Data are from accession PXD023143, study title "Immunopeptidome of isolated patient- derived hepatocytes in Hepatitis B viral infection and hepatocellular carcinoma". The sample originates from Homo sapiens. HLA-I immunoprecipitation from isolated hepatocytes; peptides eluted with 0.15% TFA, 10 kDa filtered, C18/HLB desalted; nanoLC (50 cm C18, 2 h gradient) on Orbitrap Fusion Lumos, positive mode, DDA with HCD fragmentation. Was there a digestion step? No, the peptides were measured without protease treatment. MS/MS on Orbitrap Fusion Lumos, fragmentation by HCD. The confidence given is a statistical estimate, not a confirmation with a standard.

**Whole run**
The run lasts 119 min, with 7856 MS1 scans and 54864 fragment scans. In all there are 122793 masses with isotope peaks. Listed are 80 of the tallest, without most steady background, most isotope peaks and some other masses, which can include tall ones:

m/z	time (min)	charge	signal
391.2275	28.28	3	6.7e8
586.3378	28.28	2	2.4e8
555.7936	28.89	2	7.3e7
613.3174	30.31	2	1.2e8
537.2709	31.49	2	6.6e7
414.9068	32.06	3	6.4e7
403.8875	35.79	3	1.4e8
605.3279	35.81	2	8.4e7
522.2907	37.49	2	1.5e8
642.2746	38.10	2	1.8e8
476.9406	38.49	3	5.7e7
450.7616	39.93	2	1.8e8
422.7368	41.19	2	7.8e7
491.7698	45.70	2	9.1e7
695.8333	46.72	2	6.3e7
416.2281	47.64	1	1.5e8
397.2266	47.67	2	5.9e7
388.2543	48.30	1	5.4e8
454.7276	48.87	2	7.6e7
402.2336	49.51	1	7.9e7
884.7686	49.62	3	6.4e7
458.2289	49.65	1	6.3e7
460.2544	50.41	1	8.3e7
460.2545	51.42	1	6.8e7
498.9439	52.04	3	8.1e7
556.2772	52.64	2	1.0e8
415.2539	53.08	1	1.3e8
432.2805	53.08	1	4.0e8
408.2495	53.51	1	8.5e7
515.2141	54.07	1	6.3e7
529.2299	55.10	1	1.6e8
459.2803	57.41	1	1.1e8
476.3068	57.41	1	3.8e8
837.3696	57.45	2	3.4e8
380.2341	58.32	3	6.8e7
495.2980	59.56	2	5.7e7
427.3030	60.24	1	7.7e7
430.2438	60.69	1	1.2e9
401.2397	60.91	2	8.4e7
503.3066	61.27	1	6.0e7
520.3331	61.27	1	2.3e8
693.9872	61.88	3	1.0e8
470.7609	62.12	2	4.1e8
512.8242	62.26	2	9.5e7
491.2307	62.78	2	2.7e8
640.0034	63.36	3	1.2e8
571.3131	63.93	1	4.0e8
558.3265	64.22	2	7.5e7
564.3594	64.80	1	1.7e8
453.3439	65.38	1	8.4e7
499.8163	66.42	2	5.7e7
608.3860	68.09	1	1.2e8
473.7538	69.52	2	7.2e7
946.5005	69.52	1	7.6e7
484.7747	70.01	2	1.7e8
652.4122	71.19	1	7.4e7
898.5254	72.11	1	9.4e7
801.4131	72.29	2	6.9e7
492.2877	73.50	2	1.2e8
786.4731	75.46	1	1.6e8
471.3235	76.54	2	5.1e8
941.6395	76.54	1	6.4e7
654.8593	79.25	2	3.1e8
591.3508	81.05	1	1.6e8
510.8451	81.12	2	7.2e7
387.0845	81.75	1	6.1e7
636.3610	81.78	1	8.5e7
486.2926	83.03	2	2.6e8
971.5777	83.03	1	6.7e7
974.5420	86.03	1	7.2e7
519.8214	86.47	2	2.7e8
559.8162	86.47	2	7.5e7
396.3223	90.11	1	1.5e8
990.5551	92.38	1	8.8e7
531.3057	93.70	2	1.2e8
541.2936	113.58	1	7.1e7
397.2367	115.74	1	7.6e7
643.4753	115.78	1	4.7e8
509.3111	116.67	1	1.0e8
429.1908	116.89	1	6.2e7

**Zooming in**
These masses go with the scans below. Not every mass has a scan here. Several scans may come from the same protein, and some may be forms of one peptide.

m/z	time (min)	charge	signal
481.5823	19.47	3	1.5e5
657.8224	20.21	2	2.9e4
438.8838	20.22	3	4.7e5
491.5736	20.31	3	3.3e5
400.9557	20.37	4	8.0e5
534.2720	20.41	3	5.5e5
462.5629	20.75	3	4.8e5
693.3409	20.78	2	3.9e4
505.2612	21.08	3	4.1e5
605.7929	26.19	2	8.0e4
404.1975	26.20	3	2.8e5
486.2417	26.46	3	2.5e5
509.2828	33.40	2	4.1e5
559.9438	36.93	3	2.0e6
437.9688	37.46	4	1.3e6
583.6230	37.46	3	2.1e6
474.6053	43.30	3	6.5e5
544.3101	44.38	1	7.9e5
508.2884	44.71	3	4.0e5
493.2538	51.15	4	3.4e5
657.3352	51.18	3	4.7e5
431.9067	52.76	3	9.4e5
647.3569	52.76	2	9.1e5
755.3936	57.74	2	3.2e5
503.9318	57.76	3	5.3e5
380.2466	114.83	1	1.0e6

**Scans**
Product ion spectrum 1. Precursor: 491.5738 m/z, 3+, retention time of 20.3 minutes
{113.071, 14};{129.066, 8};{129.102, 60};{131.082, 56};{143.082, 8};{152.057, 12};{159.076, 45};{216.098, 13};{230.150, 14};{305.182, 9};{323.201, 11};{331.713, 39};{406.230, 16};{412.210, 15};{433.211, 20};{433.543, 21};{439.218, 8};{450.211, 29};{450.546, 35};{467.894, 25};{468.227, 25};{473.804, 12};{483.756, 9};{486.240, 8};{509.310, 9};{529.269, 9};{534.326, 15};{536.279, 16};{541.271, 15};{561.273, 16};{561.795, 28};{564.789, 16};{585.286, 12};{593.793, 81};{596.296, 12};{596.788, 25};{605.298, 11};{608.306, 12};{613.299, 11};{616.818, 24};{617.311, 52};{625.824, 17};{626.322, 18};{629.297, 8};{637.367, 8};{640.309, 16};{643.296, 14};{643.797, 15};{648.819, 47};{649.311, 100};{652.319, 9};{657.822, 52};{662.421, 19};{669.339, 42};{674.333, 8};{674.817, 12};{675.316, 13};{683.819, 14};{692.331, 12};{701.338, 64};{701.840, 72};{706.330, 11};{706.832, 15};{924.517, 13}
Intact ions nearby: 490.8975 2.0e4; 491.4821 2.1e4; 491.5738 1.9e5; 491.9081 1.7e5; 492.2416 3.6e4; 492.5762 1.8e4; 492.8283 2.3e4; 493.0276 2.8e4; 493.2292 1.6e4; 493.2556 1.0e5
Top candidate: ASQDM(ox)FDKKTKAS (99%)
Protein: Hydroxymethylglutaryl-CoA synthase, mitochondrial (HMGCS2, P54868)
Assigned peaks:
131.082: a2
159.076: b2
216.098: internal SQ
230.150: internal KT
305.182: y3
323.201: y6-NH3++
331.713: y6++
406.230: y4
467.894: y12+++
468.227: y12+++ M+1
534.326: y5
536.279: y9++
561.795: y10-CH4SO++
593.793: y10++
625.824: y11-CH4SO++
626.322: y11-CH4SO++ M+1
640.309: b11-NH3++
648.819: b11++
649.311: y11-NH3++
657.822: y11++
662.421: y6
669.339: y12-CH4SO++
692.331: y12-H2O++
701.338: y12++
701.840: y12++ M+1
924.517: y8

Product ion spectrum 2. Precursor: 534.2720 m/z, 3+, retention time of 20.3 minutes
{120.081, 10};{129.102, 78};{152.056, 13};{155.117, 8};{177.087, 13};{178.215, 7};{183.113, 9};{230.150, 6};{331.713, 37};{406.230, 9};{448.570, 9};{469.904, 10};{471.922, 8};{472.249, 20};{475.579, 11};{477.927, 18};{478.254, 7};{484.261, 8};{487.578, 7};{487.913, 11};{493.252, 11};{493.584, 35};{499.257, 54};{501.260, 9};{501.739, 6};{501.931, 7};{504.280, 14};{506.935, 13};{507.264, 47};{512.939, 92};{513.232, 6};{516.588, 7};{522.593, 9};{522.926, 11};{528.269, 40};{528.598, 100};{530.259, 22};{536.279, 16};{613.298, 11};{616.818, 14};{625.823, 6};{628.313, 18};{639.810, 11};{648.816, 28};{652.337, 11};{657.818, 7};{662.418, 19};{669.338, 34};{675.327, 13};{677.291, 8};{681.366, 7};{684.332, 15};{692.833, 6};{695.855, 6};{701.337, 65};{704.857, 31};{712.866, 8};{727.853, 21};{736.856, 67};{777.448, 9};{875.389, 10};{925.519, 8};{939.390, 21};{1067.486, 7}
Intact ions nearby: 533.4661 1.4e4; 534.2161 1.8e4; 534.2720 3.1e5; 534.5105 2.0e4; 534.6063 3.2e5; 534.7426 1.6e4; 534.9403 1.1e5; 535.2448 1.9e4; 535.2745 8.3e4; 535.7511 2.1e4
Relative to scan 1, this peptide measures about 128.09 Da heavier. Recurring here: scan 1's y4, y6, y6++, y9++, y11++ and y12++. Shifted by that mass, divided by the ion's charge: that scan's b11++ to 712.866 (b12++ here).
Top candidate: KASQDM(ox)FDKKTKAS (99%)
Protein: Hydroxymethylglutaryl-CoA synthase, mitochondrial (HMGCS2, P54868)
Assigned peaks:
120.081: imm F
177.087: y2
183.113: b2-NH3
230.150: internal KT
331.713: y6++
406.230: y4
504.280: y9-CH4SO++
512.939: prec-CH4SO+++
513.232: b5-NH3
528.269: prec-H2O+++
528.598: prec-NH3+++
530.259: b5
536.279: y9++
613.298: b6-CH4SO
625.823: y11-CH4SO++
639.810: b11-H2O++
648.816: b11++
657.818: y11++
662.418: y6
669.338: y12-CH4SO++
677.291: b6
692.833: y12-NH3++
701.337: y12++
704.857: y13-CH4SO++
712.866: b12++
727.853: y13-H2O++
736.856: y13++
777.448: y7
875.389: b8-CH4SO
939.390: b8
1067.486: b9

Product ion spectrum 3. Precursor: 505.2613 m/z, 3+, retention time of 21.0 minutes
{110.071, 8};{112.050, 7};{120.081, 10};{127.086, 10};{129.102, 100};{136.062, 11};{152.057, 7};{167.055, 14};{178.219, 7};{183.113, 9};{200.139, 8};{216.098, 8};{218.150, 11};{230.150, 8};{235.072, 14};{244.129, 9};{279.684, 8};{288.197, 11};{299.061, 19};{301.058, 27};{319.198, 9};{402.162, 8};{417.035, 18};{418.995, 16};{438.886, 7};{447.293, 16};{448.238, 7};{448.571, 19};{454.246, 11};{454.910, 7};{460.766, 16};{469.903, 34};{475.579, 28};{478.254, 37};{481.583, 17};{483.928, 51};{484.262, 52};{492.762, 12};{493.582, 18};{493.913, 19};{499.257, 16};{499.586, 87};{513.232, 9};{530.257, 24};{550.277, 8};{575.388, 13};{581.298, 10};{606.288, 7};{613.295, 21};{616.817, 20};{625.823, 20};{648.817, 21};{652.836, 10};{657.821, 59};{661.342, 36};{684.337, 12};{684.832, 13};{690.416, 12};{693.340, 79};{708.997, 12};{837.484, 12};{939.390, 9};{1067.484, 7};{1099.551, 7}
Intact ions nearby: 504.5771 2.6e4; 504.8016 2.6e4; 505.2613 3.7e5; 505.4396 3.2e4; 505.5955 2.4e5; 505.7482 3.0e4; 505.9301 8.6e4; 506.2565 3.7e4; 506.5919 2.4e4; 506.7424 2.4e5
Relative to scan 2, the neutral mass is about 87.03 Da lighter. The peaks in common include scan 2's b5, b8, b9 and b11++. Moved by the same mass, divided by the ion's charge: scan 2's y4 to 319.198 (y3 here), y6 to 575.388 (y5 here), y6++ to 288.197 (y5++ here), y7 to 690.416 (y6 here), y9++ to 492.762 (y8++ here).
Top candidate: KASQDM(ox)FDKKTKA (99%)
Protein: Hydroxymethylglutaryl-CoA synthase, mitochondrial (HMGCS2, P54868)
Assigned peaks:
120.081: imm F
183.113: b2-NH3
200.139: b2
218.150: y2
279.684: y5-NH3++
288.197: y5++
319.198: y3
402.162: internal ASQD
438.886: y11+++
447.293: y4
460.766: y8-CH4SO++
483.928: prec-CH4SO+++
484.262: prec-CH4SO+++ M+1
492.762: y8++
499.257: prec-H2O+++
499.586: prec-NH3+++
513.232: b5-NH3
530.257: b5
550.277: y9++
575.388: y5
613.295: b6-CH4SO
625.823: y11-CH4SO++
648.817: b11++
657.821: y11++
661.342: y12-CH4SO++
684.337: y12-H2O++
684.832: y12-NH3++
690.416: y6
693.340: y12++
837.484: y7
939.390: b8
1067.484: b9
1099.551: y9

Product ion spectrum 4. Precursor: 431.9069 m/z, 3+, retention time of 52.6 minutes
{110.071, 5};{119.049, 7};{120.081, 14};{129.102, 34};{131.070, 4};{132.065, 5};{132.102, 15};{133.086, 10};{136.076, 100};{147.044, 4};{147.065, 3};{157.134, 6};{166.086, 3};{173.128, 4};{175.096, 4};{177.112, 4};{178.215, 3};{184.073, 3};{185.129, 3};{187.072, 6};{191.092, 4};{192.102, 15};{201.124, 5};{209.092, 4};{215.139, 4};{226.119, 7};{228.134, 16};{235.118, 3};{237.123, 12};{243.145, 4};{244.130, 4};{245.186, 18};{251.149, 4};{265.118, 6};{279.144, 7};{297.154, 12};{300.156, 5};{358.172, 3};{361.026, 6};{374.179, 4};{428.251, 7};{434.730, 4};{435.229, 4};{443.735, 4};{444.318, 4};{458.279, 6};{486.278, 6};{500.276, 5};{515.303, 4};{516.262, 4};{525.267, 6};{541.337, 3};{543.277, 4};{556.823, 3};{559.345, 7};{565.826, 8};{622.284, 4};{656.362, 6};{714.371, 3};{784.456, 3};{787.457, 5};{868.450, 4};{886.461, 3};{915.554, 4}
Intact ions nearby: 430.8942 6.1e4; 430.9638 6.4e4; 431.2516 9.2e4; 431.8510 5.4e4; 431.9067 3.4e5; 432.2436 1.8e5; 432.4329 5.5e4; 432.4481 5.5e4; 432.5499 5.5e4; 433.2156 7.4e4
Top candidate: YTNKDLDKALL (99%)
Protein: Hydroxymethylglutaryl-CoA synthase, mitochondrial (HMGCS2, P54868)
Assigned peaks:
132.102: y1
136.076: imm Y
157.134: internal AL-CO
185.129: internal AL
237.123: a2
243.145: internal NK
244.130: internal KD
245.186: y2
265.118: b2
358.172: internal NKD
428.251: internal LDKA
444.318: y4
458.279: y8++
515.303: y9++
516.262: b9-H2O++
525.267: b9++
541.337: y5-H2O
556.823: y10-H2O++
559.345: y5
565.826: y10++
622.284: b5
787.457: y7
915.554: y8

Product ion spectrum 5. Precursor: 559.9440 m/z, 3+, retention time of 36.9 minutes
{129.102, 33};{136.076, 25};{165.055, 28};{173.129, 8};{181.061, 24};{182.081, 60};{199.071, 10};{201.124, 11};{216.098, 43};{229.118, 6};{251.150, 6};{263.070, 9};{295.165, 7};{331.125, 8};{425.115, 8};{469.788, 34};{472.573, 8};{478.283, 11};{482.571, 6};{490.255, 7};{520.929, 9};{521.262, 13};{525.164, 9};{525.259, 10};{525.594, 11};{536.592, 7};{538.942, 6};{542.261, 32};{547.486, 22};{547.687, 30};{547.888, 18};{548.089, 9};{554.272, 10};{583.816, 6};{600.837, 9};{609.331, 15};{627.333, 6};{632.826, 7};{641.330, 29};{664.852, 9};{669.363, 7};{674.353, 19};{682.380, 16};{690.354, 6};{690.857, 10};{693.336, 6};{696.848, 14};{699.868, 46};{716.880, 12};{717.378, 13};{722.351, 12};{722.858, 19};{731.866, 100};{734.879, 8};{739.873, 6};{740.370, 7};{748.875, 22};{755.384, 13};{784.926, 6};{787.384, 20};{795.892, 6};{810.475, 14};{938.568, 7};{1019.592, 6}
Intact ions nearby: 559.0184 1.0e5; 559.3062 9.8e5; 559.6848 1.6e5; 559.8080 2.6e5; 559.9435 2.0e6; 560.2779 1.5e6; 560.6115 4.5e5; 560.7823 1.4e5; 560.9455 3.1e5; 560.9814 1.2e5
Top candidate: SQDM(ox)FDKKTKASLY (99%)
Protein: Hydroxymethylglutaryl-CoA synthase, mitochondrial (HMGCS2, P54868)
Assigned peaks:
136.076: imm Y
173.129: internal SL-CO
182.081: y1
199.071: b2-NH3
201.124: internal SL
216.098: b2
263.070: internal DM(ox)
295.165: y2
331.125: b3
469.788: y8++
525.164: internal DM(ox)FD
554.272: prec-NH3+++
600.837: y10++
674.353: y11++
682.380: y6
699.868: y12-CH4SO++
722.858: y12-H2O++
731.866: y12++
739.873: b13-H2O++
740.370: b13-H2O++ M+1
748.875: b13++
787.384: y13-NH3++
795.892: y13++
810.475: y7
938.568: y8

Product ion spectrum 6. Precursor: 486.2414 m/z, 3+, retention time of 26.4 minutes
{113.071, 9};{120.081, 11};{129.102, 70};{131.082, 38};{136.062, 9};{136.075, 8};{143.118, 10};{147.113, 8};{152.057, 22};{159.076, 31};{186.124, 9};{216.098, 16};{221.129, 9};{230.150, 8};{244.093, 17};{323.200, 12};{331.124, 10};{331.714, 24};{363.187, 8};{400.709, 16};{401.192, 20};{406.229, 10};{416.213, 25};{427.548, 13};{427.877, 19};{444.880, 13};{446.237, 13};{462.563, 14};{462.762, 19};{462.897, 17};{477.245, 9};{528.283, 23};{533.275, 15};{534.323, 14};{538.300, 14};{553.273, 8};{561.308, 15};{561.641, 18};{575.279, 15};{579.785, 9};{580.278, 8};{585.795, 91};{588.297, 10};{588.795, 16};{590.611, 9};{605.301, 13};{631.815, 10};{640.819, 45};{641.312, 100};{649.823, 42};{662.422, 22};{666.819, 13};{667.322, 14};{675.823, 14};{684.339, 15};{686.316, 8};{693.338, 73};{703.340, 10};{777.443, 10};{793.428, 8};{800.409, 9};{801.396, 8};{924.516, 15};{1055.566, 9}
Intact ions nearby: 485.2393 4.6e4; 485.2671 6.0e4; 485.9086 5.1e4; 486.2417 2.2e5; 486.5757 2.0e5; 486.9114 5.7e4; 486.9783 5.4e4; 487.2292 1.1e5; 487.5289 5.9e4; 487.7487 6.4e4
Relative to scan 1, this peptide measures about 16.00 Da lighter. Recurring here: scan 1's b2, y4, y5, y6, y6++ and y8. Moved by the same mass, divided by the ion's charge: scan 1's b11++ to 640.819, y9++ to 528.283, y10++ to 585.795, y11++ to 649.823, y12++ to 693.338.
Top candidate: ASQDMFDKKTKAS (99%)
Protein: Hydroxymethylglutaryl-CoA synthase, mitochondrial (HMGCS2, P54868)
Assigned peaks:
120.081: imm F
131.082: a2
159.076: b2
216.098: internal SQ
230.150: internal KT
244.093: internal QD
323.200: y6-NH3++
331.124: internal SQD
331.714: y6++
406.229: y4
462.563: y12+++
462.762: y8++
462.897: y12+++ M+1
528.283: y9++
534.323: y5
585.795: y10++
631.815: b11-H2O++
640.819: b11++
641.312: y11-NH3++
649.823: y11++
662.422: y6
667.322: b12-H2O++
684.339: y12-H2O++
693.338: y12++
777.443: y7
924.516: y8
1055.566: y9

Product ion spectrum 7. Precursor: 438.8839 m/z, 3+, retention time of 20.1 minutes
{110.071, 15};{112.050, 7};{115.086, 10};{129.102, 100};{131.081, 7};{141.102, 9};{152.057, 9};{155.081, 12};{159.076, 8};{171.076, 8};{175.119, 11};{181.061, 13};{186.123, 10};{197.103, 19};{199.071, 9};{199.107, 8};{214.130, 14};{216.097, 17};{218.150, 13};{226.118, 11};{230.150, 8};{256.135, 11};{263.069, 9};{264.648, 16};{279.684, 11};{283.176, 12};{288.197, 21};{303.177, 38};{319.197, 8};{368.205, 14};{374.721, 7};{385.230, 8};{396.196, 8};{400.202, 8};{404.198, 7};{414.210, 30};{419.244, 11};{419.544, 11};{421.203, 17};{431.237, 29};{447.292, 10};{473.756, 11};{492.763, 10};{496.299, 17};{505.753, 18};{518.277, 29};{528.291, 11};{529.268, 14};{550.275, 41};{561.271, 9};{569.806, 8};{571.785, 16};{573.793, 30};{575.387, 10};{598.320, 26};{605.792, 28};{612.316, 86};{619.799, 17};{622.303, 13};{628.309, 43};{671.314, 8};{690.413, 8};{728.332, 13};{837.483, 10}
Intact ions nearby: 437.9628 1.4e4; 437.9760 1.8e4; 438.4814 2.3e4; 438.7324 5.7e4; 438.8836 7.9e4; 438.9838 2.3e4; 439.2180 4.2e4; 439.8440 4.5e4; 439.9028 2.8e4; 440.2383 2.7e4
Against scan 3, the neutral mass is about 199.13 Da lighter. The peaks in common include that scan's y3, y4, y5, y5++, y6, y7, y8++ and y9++.
Top candidate: SQDM(ox)FDKKTKA (99%)
Protein: Hydroxymethylglutaryl-CoA synthase, mitochondrial (HMGCS2, P54868)
Assigned peaks:
199.071: b2-NH3
216.097: b2
218.150: y2
279.684: y5-NH3++
288.197: y5++
319.197: y3
419.244: y7++
447.292: y4
492.763: y8++
518.277: y9-CH4SO++
550.275: y9++
575.387: y5
605.792: y10-NH3++
690.413: y6
837.483: y7

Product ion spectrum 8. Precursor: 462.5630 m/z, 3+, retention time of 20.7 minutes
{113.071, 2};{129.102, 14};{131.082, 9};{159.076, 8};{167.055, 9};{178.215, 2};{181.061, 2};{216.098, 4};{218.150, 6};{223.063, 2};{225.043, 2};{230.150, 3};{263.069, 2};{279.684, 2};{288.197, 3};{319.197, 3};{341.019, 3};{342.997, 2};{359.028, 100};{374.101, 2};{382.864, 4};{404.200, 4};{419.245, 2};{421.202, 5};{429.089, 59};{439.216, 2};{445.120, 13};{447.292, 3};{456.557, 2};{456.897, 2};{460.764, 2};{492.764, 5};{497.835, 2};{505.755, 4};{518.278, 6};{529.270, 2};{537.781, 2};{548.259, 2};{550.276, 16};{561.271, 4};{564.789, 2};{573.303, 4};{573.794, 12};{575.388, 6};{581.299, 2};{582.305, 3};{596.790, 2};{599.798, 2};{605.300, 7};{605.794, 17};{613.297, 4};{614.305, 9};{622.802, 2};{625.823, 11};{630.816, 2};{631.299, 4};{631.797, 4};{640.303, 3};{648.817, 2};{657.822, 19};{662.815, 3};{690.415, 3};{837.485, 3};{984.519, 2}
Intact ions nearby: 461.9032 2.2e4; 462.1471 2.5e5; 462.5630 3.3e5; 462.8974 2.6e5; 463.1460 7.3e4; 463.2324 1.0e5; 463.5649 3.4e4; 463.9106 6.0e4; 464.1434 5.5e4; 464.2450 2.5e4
Relative to scan 7, the neutral mass is about 71.04 Da heavier. The peaks in common include that scan's y4, y5, y5++, y6, y7, y7++, y8++ and y9++.
Top candidate: ASQDM(ox)FDKKTKA (99%)
Protein: Hydroxymethylglutaryl-CoA synthase, mitochondrial (HMGCS2, P54868)
Assigned peaks:
131.082: a2
159.076: b2
218.150: y2
279.684: y5-NH3++
288.197: y5++
319.197: y3
419.245: y7++
447.292: y4
456.557: prec-H2O+++
460.764: y8-CH4SO++
492.764: y8++
518.278: y9-CH4SO++
550.276: y9++
575.388: y5
582.305: y10-CH4SO++
605.300: y10-H2O++
605.794: y10-NH3++
614.305: y10++
625.823: y11-CH4SO++
640.303: b11-NH3++
648.817: b11++
657.822: y11++
690.415: y6
837.485: y7
984.519: y8

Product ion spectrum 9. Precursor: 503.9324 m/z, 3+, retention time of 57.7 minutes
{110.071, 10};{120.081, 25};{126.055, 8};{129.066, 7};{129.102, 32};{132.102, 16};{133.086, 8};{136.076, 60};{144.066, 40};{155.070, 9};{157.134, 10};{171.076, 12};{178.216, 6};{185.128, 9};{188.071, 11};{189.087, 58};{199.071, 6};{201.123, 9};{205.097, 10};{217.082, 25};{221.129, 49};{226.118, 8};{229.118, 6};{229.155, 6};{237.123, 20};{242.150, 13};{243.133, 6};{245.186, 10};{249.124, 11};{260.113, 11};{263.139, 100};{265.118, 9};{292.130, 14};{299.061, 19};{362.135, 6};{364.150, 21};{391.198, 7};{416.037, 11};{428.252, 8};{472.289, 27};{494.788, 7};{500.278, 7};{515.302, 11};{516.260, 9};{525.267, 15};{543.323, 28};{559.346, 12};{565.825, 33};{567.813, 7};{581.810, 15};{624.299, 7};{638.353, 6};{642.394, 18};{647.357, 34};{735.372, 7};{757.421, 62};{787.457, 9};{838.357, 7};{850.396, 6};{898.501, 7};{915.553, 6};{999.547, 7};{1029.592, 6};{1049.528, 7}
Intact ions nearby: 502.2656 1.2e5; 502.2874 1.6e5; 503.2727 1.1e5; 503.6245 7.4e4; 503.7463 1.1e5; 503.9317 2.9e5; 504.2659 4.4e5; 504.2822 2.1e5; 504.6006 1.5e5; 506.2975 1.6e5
Compared with scan 4, the neutral mass is about 216.08 Da heavier. Shared peaks include that scan's y1, y2, y5, y7, y8, y9++ and y10++. Shifted by that mass: scan 4's b5 to 838.357 (b7 here).
Top candidate: DTYTNKDLDKALL (99%)
Protein: Hydroxymethylglutaryl-CoA synthase, mitochondrial (HMGCS2, P54868)
Assigned peaks:
132.102: y1
136.076: imm Y
189.087: a2
199.071: b2-H2O
217.082: b2
245.186: y2
362.135: b3-H2O
428.252: internal LDKA
515.302: y9++
559.346: y5
565.825: y10++
624.299: b11-H2O++
638.353: y11-H2O++
647.357: y11++
787.457: y7
838.357: b7
915.553: y8
1029.592: y9
Likely interfering peptide: TFDVAPSRL, 2+, precursor 503.27. Ions: b2 249.124, b3 364.150, y4 472.289, y5 543.323, y6 642.394, y7 757.421

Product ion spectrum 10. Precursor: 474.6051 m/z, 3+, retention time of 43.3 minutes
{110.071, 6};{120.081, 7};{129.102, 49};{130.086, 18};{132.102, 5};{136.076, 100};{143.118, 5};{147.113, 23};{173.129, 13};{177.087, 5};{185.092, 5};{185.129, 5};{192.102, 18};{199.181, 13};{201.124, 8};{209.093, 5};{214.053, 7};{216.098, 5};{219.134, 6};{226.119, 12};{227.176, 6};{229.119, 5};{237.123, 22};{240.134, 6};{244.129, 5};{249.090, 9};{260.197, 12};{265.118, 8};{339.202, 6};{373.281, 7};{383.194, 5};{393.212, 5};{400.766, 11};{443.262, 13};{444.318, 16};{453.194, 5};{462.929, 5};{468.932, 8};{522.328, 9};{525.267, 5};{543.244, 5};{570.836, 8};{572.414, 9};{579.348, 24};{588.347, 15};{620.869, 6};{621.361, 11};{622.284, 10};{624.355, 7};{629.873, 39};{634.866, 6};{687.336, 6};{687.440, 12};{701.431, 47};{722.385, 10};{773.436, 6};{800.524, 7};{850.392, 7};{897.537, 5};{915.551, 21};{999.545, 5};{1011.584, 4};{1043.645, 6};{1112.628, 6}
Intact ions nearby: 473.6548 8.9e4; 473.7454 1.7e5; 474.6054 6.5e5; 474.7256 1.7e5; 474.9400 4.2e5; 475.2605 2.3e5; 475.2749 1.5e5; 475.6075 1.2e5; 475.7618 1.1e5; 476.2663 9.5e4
Compared with scan 4, the neutral mass is about 128.09 Da heavier. The peaks in common include scan 4's b2, b5 and b9++. Shifted by that mass: that scan's y1 to 260.197 (y2 here), y2 to 373.281 (y3 here), y4 to 572.414 (y5 here), y5 to 687.440 (y6 here), y7 to 915.551 (y8 here).
Top candidate: YTNKDLDKALLK (99%)
Protein: Hydroxymethylglutaryl-CoA synthase, mitochondrial (HMGCS2, P54868)
Assigned peaks:
129.102: y1-H2O
130.086: y1-NH3
136.076: imm Y
147.113: y1
185.129: internal AL
199.181: internal LL-CO
201.124: internal DL-CO
216.098: internal TN
227.176: internal LL
229.119: internal DL
237.123: a2
244.129: internal KD
260.197: y2
265.118: b2
373.281: y3
400.766: y7++
444.318: y4
468.932: prec-NH3+++
522.328: y9++
525.267: b9++
570.836: y10-NH3++
572.414: y5
579.348: y10++
620.869: y11-H2O++
621.361: y11-NH3++
622.284: b5
629.873: y11++
687.440: y6
800.524: y7
850.392: b7
897.537: y8-H2O
915.551: y8
1043.645: y9

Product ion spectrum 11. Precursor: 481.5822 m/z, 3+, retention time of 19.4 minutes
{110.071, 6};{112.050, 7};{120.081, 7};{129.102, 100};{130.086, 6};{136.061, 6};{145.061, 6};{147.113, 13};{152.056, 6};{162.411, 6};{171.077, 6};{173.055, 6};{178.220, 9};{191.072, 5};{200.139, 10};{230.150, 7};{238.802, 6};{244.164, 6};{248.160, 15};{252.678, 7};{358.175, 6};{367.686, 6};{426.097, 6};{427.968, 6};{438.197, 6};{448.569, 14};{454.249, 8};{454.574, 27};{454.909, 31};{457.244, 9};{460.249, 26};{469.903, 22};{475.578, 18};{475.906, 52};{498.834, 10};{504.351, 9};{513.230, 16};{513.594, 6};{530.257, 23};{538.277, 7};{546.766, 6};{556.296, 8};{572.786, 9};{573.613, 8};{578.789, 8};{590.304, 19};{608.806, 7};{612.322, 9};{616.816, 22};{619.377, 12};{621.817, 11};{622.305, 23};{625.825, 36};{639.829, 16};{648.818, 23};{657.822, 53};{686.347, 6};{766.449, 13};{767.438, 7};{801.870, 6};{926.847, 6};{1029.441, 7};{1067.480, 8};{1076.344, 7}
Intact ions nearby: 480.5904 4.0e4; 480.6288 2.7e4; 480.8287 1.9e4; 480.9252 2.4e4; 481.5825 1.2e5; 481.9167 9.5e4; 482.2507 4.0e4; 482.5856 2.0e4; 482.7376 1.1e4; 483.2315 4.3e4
Against scan 3, this peptide measures about 71.04 Da lighter. The peaks in common include that scan's b2, b5, b9 and b11++. Moved by the same mass, divided by the ion's charge: that scan's y2 to 147.113 (y1 here), y3 to 248.160 (y2 here), y5 to 504.351 (y4 here), y5++ to 252.678 (y4++ here), y6 to 619.377 (y5 here).
Top candidate: KASQDM(ox)FDKKTK (99%)
Protein: Hydroxymethylglutaryl-CoA synthase, mitochondrial (HMGCS2, P54868)
Assigned peaks:
120.081: imm F
129.102: y1-H2O
130.086: y1-NH3
147.113: y1
200.139: b2
230.150: y2-H2O
244.164: y4-NH3++
248.160: y2
252.678: y4++
457.244: y7++
460.249: prec-CH4SO+++
475.578: prec-H2O+++
475.906: prec-NH3+++
504.351: y4
513.230: b5-NH3
530.257: b5
578.789: y9++
590.304: y10-CH4SO++
619.377: y5
622.305: y10++
625.825: y11-CH4SO++
648.818: b11++
657.822: y11++
766.449: y6
1067.480: b9

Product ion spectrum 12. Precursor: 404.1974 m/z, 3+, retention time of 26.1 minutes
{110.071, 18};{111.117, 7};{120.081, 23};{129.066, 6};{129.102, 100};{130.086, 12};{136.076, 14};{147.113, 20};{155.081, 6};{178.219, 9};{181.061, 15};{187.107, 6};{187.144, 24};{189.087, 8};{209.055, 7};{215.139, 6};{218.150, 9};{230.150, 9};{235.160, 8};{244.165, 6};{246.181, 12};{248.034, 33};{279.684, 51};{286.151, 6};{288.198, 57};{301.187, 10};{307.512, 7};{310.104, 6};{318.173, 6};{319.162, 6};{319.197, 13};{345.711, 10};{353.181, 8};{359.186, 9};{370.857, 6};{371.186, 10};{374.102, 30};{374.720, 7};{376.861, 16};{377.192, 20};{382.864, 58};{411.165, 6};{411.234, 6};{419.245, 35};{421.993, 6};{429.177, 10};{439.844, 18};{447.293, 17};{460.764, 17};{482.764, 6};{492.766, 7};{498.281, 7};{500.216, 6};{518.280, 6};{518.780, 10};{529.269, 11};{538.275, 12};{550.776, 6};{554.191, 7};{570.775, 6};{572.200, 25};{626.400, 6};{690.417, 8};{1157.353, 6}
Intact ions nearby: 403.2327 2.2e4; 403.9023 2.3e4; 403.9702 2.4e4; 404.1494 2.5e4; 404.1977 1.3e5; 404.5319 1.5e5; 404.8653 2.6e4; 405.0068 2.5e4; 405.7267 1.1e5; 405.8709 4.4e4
Compared with scan 7, the neutral mass is about 104.06 Da lighter. The peaks in common include that scan's y2, y3, y4, y5++, y6, y7++ and y8++.
Top candidate: (pyro)-QDM(ox)FDKKTKA (99%)
Protein: Hydroxymethylglutaryl-CoA synthase, mitochondrial (HMGCS2, P54868)
Assigned peaks:
120.081: imm F
209.055: b2-H2O
218.150: y2
279.684: y5-NH3++
288.198: y5++
301.187: y3-H2O
310.104: b3-CH4SO
319.197: y3
345.711: y6++
374.102: b3
382.864: prec-CH4SO+++
419.245: y7++
447.293: y4
460.764: y8-CH4SO++
492.766: y8++
572.200: b5-CH4SO
690.417: y6

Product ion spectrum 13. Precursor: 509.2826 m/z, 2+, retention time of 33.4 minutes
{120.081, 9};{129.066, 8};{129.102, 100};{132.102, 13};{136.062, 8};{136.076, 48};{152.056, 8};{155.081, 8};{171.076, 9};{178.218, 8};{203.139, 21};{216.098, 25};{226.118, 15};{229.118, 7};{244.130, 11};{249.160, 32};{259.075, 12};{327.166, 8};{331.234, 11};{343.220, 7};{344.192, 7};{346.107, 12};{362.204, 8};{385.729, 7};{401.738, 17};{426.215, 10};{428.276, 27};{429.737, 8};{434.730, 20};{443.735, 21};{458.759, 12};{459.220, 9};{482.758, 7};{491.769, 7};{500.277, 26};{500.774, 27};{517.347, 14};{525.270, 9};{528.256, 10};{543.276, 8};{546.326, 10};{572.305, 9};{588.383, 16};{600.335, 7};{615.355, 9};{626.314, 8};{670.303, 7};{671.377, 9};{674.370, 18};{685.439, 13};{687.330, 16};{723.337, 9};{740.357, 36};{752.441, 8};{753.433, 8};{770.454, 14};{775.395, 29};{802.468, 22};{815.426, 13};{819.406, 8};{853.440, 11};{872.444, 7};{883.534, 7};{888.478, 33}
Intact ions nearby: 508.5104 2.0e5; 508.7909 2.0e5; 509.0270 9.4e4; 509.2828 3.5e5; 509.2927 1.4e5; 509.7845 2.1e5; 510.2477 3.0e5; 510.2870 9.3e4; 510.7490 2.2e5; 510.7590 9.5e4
Top candidate: TNKDLDKAL (99%)
Protein: Hydroxymethylglutaryl-CoA synthase, mitochondrial (HMGCS2, P54868)
Assigned peaks:
132.102: y1
203.139: y2
216.098: b2
327.166: b3-NH3
331.234: y3
344.192: b3
401.738: y7++
434.730: b8-H2O++
443.735: b8++
458.759: y8++
459.220: b4
500.277: prec-H2O++
500.774: prec-NH3++
572.305: b5
670.303: b6-NH3
674.370: y6
687.330: b6
802.468: y7
815.426: b7

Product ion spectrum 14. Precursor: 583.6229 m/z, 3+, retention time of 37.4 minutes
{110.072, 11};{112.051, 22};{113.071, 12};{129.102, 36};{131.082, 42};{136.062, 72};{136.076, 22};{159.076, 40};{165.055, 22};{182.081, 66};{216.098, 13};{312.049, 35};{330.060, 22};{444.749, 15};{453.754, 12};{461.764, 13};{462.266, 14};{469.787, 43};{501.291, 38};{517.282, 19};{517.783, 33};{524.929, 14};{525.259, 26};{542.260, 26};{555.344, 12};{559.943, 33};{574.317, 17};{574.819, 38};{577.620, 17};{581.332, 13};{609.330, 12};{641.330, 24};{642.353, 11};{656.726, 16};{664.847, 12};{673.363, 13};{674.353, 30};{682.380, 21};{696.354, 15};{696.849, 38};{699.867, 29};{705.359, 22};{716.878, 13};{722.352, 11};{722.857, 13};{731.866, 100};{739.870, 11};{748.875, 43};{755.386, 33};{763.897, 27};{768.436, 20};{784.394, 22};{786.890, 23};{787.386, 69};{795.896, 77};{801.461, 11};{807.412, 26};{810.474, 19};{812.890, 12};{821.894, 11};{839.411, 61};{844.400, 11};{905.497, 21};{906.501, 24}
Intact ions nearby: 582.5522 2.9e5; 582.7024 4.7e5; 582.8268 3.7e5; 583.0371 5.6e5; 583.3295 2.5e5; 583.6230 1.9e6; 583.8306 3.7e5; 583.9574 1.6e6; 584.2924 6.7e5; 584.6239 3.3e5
Compared with scan 5, the neutral mass is about 71.04 Da heavier. Shared peaks include scan 5's y1, y6, y7, y8++, y11++, y12++ and y13++. Moved by the same mass, divided by the ion's charge: that scan's b13++ to 784.394 (b14++ here).
Top candidate: ASQDM(ox)FDKKTKASLY (99%)
Protein: Hydroxymethylglutaryl-CoA synthase, mitochondrial (HMGCS2, P54868)
Assigned peaks:
131.082: a2
136.076: imm Y
159.076: b2
182.081: y1
469.787: y8++
559.943: y14+++
577.620: prec-H2O+++
581.332: y5
642.353: y11-CH4SO++
674.353: y11++
682.380: y6
699.867: y12-CH4SO++
722.857: y12-H2O++
731.866: y12++
763.897: y13-CH4SO++
784.394: b14++
786.890: y13-H2O++
787.386: y13-NH3++
795.896: y13++
807.412: y14-CH4SO++
810.474: y7
839.411: y14++

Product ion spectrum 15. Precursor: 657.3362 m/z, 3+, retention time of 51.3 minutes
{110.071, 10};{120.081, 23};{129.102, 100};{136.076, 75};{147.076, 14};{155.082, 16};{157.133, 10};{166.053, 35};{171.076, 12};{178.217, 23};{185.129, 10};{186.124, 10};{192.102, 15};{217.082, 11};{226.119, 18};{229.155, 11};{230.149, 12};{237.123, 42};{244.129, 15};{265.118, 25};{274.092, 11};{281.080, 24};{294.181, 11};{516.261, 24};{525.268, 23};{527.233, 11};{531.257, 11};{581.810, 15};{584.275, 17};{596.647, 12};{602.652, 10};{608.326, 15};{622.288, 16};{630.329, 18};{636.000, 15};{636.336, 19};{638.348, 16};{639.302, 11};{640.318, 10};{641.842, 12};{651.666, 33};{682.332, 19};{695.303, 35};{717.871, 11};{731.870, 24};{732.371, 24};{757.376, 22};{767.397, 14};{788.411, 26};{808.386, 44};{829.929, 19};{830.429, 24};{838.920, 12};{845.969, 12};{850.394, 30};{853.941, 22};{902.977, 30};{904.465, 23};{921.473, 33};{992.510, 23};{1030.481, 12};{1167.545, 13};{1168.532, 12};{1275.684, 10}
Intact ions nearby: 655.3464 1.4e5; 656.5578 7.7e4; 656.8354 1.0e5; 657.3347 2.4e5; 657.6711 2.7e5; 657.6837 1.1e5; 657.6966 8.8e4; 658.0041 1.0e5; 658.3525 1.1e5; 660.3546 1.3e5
Relative to scan 10, this peptide measures about 548.19 Da heavier. The peaks in common include that scan's b2, b5, b7 and b9++. Moved by the same mass: that scan's y1 to 695.303 (y6 here), y2 to 808.386 (y7 here), y3 to 921.473 (y8 here), y4 to 992.510 (y9 here).
Top candidate: YTNKDLDKALLKASQDM(ox) (99%)
Protein: Hydroxymethylglutaryl-CoA synthase, mitochondrial (HMGCS2, P54868)
Assigned peaks:
136.076: imm Y
157.133: internal AL-CO
166.053: y1
185.129: internal AL
217.082: y2-CH4SO
237.123: a2
244.129: internal KD
265.118: b2
281.080: y2
516.261: b9-H2O++
525.268: b9++
581.810: b10++
622.288: b5
636.000: prec-CH4SO+++
636.336: prec-CH4SO+++ M+1
638.348: b11++
651.666: prec-NH3+++
695.303: y6
732.371: y13++
808.386: y7
850.394: b7
902.977: b16++
921.473: y8
992.510: y9
1275.684: b11

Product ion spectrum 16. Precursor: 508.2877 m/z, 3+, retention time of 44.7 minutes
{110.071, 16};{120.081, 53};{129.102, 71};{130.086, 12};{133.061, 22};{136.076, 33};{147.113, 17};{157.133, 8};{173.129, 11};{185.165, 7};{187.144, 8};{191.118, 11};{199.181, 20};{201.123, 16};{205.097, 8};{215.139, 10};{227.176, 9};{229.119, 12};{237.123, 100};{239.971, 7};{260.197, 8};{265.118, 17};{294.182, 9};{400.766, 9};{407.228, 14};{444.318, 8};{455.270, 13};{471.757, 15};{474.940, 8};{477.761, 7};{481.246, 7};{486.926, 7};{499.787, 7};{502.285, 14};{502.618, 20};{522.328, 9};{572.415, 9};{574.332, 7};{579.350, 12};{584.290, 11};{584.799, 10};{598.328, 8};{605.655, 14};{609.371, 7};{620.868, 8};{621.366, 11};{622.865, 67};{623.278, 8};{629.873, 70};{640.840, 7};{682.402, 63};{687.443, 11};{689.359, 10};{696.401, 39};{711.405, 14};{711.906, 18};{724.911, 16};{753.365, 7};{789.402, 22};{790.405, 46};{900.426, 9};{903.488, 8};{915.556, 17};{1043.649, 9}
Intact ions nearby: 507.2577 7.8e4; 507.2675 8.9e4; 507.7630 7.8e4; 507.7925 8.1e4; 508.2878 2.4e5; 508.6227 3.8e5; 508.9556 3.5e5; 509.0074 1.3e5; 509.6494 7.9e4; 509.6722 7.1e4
Against scan 10, the neutral mass is about 101.05 Da heavier. Shared peaks include that scan's y5, y6, y7++, y8, y9, y9++, y10++ and y11++.
Top candidate: TYTNKDLDKALLK (99%)
Protein: Hydroxymethylglutaryl-CoA synthase, mitochondrial (HMGCS2, P54868)
Assigned peaks:
129.102: y1-H2O
130.086: y1-NH3
136.076: imm Y
147.113: y1
187.144: y3++
237.123: a2
260.197: y2
265.118: b2
400.766: y7++
444.318: y4
502.285: prec-H2O+++
502.618: prec-H2O+++ M+1
522.328: y9++
572.415: y5
579.350: y10++
620.868: y11-H2O++
621.366: y11-H2O++ M+1
629.873: y11++
687.443: y6
711.405: y12++
711.906: y12++ M+1
915.556: y8
1043.649: y9

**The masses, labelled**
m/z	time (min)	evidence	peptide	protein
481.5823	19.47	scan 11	KASQDM(ox)FDKKTK	HMGCS2
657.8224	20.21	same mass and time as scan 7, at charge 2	SQDM(ox)FDKKTKA	HMGCS2
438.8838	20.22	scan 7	SQDM(ox)FDKKTKA	HMGCS2
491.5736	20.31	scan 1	ASQDM(ox)FDKKTKAS	HMGCS2
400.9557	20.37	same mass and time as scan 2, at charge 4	KASQDM(ox)FDKKTKAS	HMGCS2
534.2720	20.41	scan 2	KASQDM(ox)FDKKTKAS	HMGCS2
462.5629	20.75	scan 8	ASQDM(ox)FDKKTKA	HMGCS2
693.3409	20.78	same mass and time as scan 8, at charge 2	ASQDM(ox)FDKKTKA	HMGCS2
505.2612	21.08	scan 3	KASQDM(ox)FDKKTKA	HMGCS2
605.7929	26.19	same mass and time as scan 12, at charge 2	(pyro)-QDM(ox)FDKKTKA	HMGCS2
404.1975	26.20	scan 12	(pyro)-QDM(ox)FDKKTKA	HMGCS2
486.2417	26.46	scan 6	ASQDMFDKKTKAS	HMGCS2
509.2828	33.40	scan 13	TNKDLDKAL	HMGCS2
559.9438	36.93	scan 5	SQDM(ox)FDKKTKASLY	HMGCS2
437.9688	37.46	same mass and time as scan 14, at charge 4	ASQDM(ox)FDKKTKASLY	HMGCS2
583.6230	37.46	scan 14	ASQDM(ox)FDKKTKASLY	HMGCS2
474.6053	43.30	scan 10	YTNKDLDKALLK	HMGCS2
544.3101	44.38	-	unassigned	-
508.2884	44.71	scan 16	TYTNKDLDKALLK	HMGCS2
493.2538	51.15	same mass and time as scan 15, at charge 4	YTNKDLDKALLKASQDM(ox)	HMGCS2
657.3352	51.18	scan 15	YTNKDLDKALLKASQDM(ox)	HMGCS2
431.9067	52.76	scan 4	YTNKDLDKALL	HMGCS2
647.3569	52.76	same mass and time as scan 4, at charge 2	YTNKDLDKALL	HMGCS2
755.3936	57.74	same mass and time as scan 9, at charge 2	DTYTNKDLDKALL	HMGCS2
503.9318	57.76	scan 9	DTYTNKDLDKALL	HMGCS2
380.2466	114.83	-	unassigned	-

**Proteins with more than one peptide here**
- Scans 1, 2, 3, 4, 5, 6, 7, 8, 9, 10, 11, 12, 13, 14, 15 and 16: 15 peptides of Hydroxymethylglutaryl-CoA synthase, mitochondrial (HMGCS2, P54868). These scans cover residues 345-373 of its 508 residues.